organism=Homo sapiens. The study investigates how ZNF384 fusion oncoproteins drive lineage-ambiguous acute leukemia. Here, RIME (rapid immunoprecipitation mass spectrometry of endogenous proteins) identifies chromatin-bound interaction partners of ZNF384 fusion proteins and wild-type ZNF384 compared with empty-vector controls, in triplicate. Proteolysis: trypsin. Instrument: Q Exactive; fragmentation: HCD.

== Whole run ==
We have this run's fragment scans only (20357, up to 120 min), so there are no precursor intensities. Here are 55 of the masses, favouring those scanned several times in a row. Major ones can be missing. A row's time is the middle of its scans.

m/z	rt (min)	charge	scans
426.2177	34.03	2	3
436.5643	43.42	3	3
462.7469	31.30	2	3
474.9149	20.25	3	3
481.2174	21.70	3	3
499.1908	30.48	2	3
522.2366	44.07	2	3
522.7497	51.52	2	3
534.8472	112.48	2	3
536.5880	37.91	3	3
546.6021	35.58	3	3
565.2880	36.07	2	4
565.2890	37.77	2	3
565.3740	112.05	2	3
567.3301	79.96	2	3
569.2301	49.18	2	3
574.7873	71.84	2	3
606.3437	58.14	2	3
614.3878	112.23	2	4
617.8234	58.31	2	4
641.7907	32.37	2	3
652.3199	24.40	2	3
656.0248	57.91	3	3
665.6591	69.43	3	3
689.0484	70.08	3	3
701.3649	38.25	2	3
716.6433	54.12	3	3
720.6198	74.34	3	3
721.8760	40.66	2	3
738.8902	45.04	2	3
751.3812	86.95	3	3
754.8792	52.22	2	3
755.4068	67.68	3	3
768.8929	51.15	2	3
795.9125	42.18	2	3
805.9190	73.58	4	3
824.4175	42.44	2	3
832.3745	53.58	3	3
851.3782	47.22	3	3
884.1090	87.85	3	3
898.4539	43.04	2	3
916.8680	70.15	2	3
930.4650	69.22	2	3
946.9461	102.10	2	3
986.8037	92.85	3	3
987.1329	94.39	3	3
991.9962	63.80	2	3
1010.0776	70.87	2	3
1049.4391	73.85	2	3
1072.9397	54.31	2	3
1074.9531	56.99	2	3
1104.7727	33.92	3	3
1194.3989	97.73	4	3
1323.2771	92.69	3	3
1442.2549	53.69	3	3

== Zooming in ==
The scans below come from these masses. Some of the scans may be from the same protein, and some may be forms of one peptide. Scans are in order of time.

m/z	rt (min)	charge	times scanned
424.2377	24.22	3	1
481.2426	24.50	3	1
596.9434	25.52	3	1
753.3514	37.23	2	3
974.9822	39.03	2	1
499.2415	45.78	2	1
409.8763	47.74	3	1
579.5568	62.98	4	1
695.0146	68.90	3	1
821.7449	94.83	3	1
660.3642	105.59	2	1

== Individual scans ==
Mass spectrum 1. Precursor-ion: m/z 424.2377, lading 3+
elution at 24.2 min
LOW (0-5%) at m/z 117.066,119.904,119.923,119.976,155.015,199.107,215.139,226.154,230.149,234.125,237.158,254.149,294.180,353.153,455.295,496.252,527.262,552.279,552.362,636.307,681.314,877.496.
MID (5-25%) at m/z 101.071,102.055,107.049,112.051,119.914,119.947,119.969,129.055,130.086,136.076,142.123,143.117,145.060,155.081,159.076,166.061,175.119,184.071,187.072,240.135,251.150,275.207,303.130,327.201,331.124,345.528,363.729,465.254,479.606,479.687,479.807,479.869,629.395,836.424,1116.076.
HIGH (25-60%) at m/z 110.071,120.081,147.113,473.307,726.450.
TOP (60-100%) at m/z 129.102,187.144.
ID: TIGSGEPGVPTKK
Assignment confidence: near certain
From: RNA-binding protein 26 (RBM26, Q5T8P6)
Fragment assignments:
102.06  E immonium
129.10  y1-H2O+
130.09  y1-NH3+
147.11  y1+
187.14  a2+
215.14  b2+
237.16  y4++
254.15  b3-H2O+
275.21  y2+
327.20  internal-PTK
331.12  internal-GSGE
363.73  y7++
455.30  y4-H2O+
473.31  y4+
629.40  y6+
681.31  b8-H2O+
726.45  y7+

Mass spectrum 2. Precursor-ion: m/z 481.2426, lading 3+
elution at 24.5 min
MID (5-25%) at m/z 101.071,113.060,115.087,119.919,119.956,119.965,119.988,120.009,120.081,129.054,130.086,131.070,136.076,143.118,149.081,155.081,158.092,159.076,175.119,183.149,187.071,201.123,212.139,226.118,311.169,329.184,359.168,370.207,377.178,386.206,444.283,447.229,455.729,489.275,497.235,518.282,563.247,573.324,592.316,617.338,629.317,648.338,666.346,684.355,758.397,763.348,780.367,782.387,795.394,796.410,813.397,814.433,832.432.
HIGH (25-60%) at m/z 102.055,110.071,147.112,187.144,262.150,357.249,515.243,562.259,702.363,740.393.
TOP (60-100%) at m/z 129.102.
ID: KAEGEPQEESPLK
Assignment confidence: near certain
From: Bcl-2-associated transcription factor 1 (BCLAF1, Q9NYF8)
Fragment assignments:
101.07  Q immonium
102.06  E immonium
129.10  y1-H2O+
130.09  y1-NH3+
147.11  y1+
311.17  b3-H2O+
329.18  b3+
357.25  y3+
386.21  b4+
444.28  y4+
455.73  y8-NH3++
497.24  b5-H2O+
515.24  b5+
573.32  y5+
684.36  y6-H2O+
702.36  y6+
813.40  y7-NH3+

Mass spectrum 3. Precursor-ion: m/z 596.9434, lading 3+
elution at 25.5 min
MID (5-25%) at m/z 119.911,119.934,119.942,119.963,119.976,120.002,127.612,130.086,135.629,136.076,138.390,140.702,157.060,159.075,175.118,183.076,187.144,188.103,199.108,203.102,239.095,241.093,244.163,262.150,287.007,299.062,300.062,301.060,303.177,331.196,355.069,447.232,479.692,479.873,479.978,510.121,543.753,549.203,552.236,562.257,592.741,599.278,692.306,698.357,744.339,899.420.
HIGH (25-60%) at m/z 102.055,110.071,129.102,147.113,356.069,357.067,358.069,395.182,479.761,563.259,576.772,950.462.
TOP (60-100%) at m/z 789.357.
ID: KGNPDSVSNTPEMEQR
Assignment confidence: near certain
From: Nuclear valosin-containing protein-like (NVL, O15381)
Fragment assignments:
102.06  E immonium
175.12  y1+
303.18  y2+
395.18  y6++
563.26  y4+
599.28  b6+
692.31  y5+
698.36  b7+
789.36  y6+
899.42  b9+

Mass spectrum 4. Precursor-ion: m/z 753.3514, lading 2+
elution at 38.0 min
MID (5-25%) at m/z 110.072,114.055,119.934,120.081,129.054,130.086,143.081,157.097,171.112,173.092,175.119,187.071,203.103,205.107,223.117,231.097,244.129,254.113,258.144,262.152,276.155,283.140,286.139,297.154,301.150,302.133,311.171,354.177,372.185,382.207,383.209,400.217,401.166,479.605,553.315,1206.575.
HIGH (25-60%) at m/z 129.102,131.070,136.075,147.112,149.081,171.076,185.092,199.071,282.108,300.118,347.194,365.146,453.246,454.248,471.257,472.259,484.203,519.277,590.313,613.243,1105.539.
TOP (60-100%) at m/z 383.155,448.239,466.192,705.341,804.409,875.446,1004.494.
ID: LGSGGSGDGPSVSWSR
Assignment confidence: very likely
From: Centrosomal protein CCDC61 (CCDC61, Q9Y6R9)
Fragment assignments:
171.11  b2+
175.12  y1+
258.14  b3+
262.15  y2+
297.15  b4-H2O+
354.18  b5-H2O+
372.19  b5+
448.24  y3+
875.45  y8+

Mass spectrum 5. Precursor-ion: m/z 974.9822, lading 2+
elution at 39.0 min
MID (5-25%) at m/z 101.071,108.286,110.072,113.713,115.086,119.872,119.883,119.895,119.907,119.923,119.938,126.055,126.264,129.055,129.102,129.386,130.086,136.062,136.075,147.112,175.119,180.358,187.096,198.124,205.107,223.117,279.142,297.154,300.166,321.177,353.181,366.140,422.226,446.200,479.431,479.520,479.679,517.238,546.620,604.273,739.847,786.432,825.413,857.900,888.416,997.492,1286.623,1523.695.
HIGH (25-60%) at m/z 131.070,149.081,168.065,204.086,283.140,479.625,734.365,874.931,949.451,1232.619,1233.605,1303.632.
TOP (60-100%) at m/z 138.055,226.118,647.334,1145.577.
ID: LSPQGYASPVSQSPQTSSK
Assignment confidence: near certain
From: Transcription factor GATA-4 (GATA4, P43694)
Fragment assignments:
101.07  Q immonium
129.10  y1-H2O+
130.09  y1-NH3+
136.08  Y immonium
147.11  y1+
283.14  internal-PQG
321.18  y3+
422.23  y4+
446.20  internal-PQGY
517.24  internal-PQGYA
604.27  internal-PQGYAS
647.33  y6+
734.37  y7+
874.93  y17++
949.45  y9+
1145.58  y11+
1232.62  y12+
1286.62  y13-NH3+
1303.63  y13+

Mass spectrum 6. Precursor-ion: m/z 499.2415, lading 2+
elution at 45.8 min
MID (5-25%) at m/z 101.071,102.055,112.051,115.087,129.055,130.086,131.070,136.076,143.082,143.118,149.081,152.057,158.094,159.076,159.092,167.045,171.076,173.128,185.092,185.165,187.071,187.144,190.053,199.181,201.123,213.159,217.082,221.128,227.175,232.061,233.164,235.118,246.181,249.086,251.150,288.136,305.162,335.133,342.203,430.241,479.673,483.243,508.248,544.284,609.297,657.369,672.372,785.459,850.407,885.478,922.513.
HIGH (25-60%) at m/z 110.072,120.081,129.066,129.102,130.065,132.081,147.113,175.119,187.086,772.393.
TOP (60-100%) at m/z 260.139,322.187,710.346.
ID: TWTTADFR
Assignment confidence: near certain
From: A-kinase anchor protein 8-like (AKAP8L, Q9ULX6)
Fragment assignments:
120.08  F immonium
158.09  y1-NH3+
159.09  W immonium
175.12  y1+
260.14  a2+
288.14  b2+
305.16  y2-NH3+
322.19  y2+
508.25  y4+
609.30  y5+
710.35  y6+
Likely also present: LLDLNPASR (2+), giving b2+ 227.18, b3+ 342.20, y4+ 430.24, y5+ 544.28, y6+ 657.37, y7+ 772.39, y8+ 885.48

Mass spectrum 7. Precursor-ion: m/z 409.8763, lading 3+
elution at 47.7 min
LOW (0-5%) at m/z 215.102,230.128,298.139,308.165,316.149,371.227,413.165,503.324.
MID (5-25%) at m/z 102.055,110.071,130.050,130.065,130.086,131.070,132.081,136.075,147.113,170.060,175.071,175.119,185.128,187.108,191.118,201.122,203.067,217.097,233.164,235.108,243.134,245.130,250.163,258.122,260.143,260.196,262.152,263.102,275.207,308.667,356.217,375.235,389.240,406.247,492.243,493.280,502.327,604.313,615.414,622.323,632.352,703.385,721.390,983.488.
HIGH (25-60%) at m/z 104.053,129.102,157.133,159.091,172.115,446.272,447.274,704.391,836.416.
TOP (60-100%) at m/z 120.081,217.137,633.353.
ID: MIFDVESMKK
Assignment confidence: near certain
From: Poly [ADP-ribose] polymerase 1 (PARP1, P09874)
Fragment assignments:
102.06  E immonium
104.05  M immonium
120.08  F immonium
129.10  y1-H2O+
130.09  y1-NH3+
147.11  y1+
217.14  a2+
245.13  b2+
275.21  y2+
298.14  internal-VES-H2O
316.15  internal-VES
406.25  y3+
492.24  y8++
493.28  y4+
604.31  y5-H2O+
622.32  y5+
703.39  y6-H2O+
721.39  y6+
836.42  y7+
983.49  y8+

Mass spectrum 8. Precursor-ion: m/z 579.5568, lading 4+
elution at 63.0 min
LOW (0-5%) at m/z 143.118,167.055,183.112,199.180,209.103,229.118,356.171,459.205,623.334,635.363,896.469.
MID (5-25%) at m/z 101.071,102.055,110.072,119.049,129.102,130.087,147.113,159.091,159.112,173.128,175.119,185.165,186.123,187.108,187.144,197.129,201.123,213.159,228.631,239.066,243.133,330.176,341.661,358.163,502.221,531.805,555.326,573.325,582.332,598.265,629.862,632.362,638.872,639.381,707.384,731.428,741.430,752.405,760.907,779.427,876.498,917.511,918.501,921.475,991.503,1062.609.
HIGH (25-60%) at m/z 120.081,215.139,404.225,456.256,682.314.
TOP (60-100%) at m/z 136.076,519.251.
ID: GKNVVHQLSVTLEDLYN[Deamidated]GATR
Assignment confidence: near certain
From: DnaJ homolog subfamily A member 1 (DNAJA1, P31689)
Fragment assignments:
101.07  Q immonium
102.06  E immonium
110.07  H immonium
136.08  Y immonium
159.11  internal-SV-CO
173.13  internal-LS-CO
175.12  y1+
183.11  internal-LS-H2O
186.12  b2+
187.11  internal-SV
187.14  internal-TL-CO
197.13  internal-TL-H2O
201.12  internal-LS
215.14  internal-TL
229.12  internal-DL
243.13  internal-LE
330.18  y3-NH3+
341.66  y6++
358.16  internal-LED
404.23  y4+
459.21  internal-TLED
502.22  y5-NH3+
519.25  y5+
531.81  b10++
573.33  b11-H2O++
582.33  b11++
629.86  b12-H2O++
635.36  b6+
638.87  b12++
682.31  y6+
760.91  b14++
876.50  b8+
1062.61  b10+

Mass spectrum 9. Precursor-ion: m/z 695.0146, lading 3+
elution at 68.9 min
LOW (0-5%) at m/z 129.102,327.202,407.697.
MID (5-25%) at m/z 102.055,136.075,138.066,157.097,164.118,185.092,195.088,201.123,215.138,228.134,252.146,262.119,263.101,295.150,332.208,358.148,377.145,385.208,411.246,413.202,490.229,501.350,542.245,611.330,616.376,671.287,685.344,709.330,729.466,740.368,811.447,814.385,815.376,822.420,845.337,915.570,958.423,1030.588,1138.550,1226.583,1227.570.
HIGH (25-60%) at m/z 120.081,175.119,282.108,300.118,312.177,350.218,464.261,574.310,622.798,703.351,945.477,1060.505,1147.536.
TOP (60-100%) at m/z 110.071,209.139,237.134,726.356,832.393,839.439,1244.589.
ID: HVINFDLPSDIEEYVHR
Assignment confidence: near certain
From: ATP-dependent RNA helicase DDX3X (DDX3X, O00571) (or a close relative)
Fragment assignments:
102.06  E immonium
110.07  H immonium
120.08  F immonium
136.08  Y immonium
157.10  internal-PS-CO
175.12  y1+
185.09  internal-PS
209.14  a2+
228.13  internal-IN
237.13  b2+
262.12  internal-NF
263.10  internal-FD
282.11  internal-PSD-H2O
295.15  y2-NH3+
300.12  internal-PSD
312.18  y2+
327.20  internal-VIN
332.21  b3-H2O+
350.22  b3+
377.15  internal-NFD
407.70  y6-H2O++
411.25  y3+
413.20  internal-DLPS
464.26  b4+
490.23  internal-INFD
542.25  internal-PSDIE
574.31  y4+
611.33  b5+
622.80  y10++
671.29  internal-PSDIEE
685.34  y5-H2O+
703.35  y5+
709.33  b6-NH3+
726.36  b6+
811.45  a7+
814.39  y6-H2O+
822.42  b7-NH3+
832.39  y6+
839.44  b7+
945.48  y7+
1060.51  y8+
1138.55  b10+
1147.54  y9+
1226.58  y10-H2O+
1227.57  y10-NH3+
1244.59  y10+

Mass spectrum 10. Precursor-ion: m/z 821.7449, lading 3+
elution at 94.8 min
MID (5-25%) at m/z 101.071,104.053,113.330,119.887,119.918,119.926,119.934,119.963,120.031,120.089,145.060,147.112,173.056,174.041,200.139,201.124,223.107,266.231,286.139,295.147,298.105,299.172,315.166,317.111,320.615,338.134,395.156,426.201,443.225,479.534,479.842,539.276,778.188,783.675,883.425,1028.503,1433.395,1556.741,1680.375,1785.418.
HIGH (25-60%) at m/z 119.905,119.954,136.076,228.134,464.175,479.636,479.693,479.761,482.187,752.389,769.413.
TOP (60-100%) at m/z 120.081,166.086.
ID: LANSGINVMQVADLQSINISGN[Deamidated]GF
Assignment confidence: very likely
From: Transcription factor Sp1 (SP1, P08047)
Fragment assignments:
101.07  Q immonium
104.05  M immonium
120.08  F immonium
145.06  internal-SG
166.09  y1+
173.06  internal-GN[Deamidated]
200.14  internal-IN-CO
201.12  internal-SI
223.11  y2+
228.13  internal-IN
286.14  internal-VAD
299.17  b3+
315.17  internal-SIN
317.11  internal-SGN[Deamidated]G
338.13  y3+
395.16  y4+
426.20  b5-NH3+
443.23  b5+
464.18  y5-H2O+
482.19  y5+
539.28  b6-NH3+
752.39  b8-NH3+
769.41  b8+
883.43  b9-NH3+

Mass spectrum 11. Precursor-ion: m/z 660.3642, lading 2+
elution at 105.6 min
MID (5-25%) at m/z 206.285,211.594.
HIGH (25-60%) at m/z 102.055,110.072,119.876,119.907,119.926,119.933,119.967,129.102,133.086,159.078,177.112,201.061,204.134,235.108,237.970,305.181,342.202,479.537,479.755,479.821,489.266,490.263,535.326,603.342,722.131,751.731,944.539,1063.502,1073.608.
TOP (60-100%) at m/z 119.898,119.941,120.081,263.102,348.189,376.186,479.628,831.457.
ID: [Formyl]-SFLLDLLNATGK
Assignment confidence: likely
Alternative assignments: S[Formyl]FLLDLLNATGK (long shot)
Localization is not certain.
From: ATP-dependent RNA helicase DDX3X (DDX3X, O00571)
Fragment assignments (top candidate):
120.08  F immonium
129.10  y1-H2O+
204.13  y2+
235.11  a2+
263.10  b2+
305.18  y3+
342.20  internal-LLD
348.19  a3+
376.19  b3+
489.27  b4+
490.26  y5+
603.34  y6+
831.46  y8+
944.54  y9+

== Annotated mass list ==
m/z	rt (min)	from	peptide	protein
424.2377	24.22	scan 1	TIGSGEPGVPTKK	RBM26
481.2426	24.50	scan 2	KAEGEPQEESPLK	BCLAF1
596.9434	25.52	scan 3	KGNPDSVSNTPEMEQR	NVL
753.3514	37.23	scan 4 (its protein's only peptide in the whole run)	LGSGGSGDGPSVSWSR	CCDC61 (rests on one peptide)
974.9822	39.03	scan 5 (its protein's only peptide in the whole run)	LSPQGYASPVSQSPQTSSK	GATA4 (rests on one peptide)
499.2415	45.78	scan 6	TWTTADFR	AKAP8L
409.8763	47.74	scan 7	MIFDVESMKK	PARP1
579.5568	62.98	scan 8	GKNVVHQLSVTLEDLYN[Deamidated]GATR	DNAJA1
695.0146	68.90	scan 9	HVINFDLPSDIEEYVHR	DDX3X (or a close relative)
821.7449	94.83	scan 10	LANSGINVMQVADLQSINISGN[Deamidated]GF	SP1
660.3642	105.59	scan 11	[Formyl]-SFLLDLLNATGK (site uncertain)	DDX3X

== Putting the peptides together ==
- Scans 9 and 11: 2 peptides of ATP-dependent RNA helicase DDX3X (DDX3X, O00571). These scans cover residues 429-440 and 512-528 of its 662 residues. 1 of the peptides could also come from a close relative.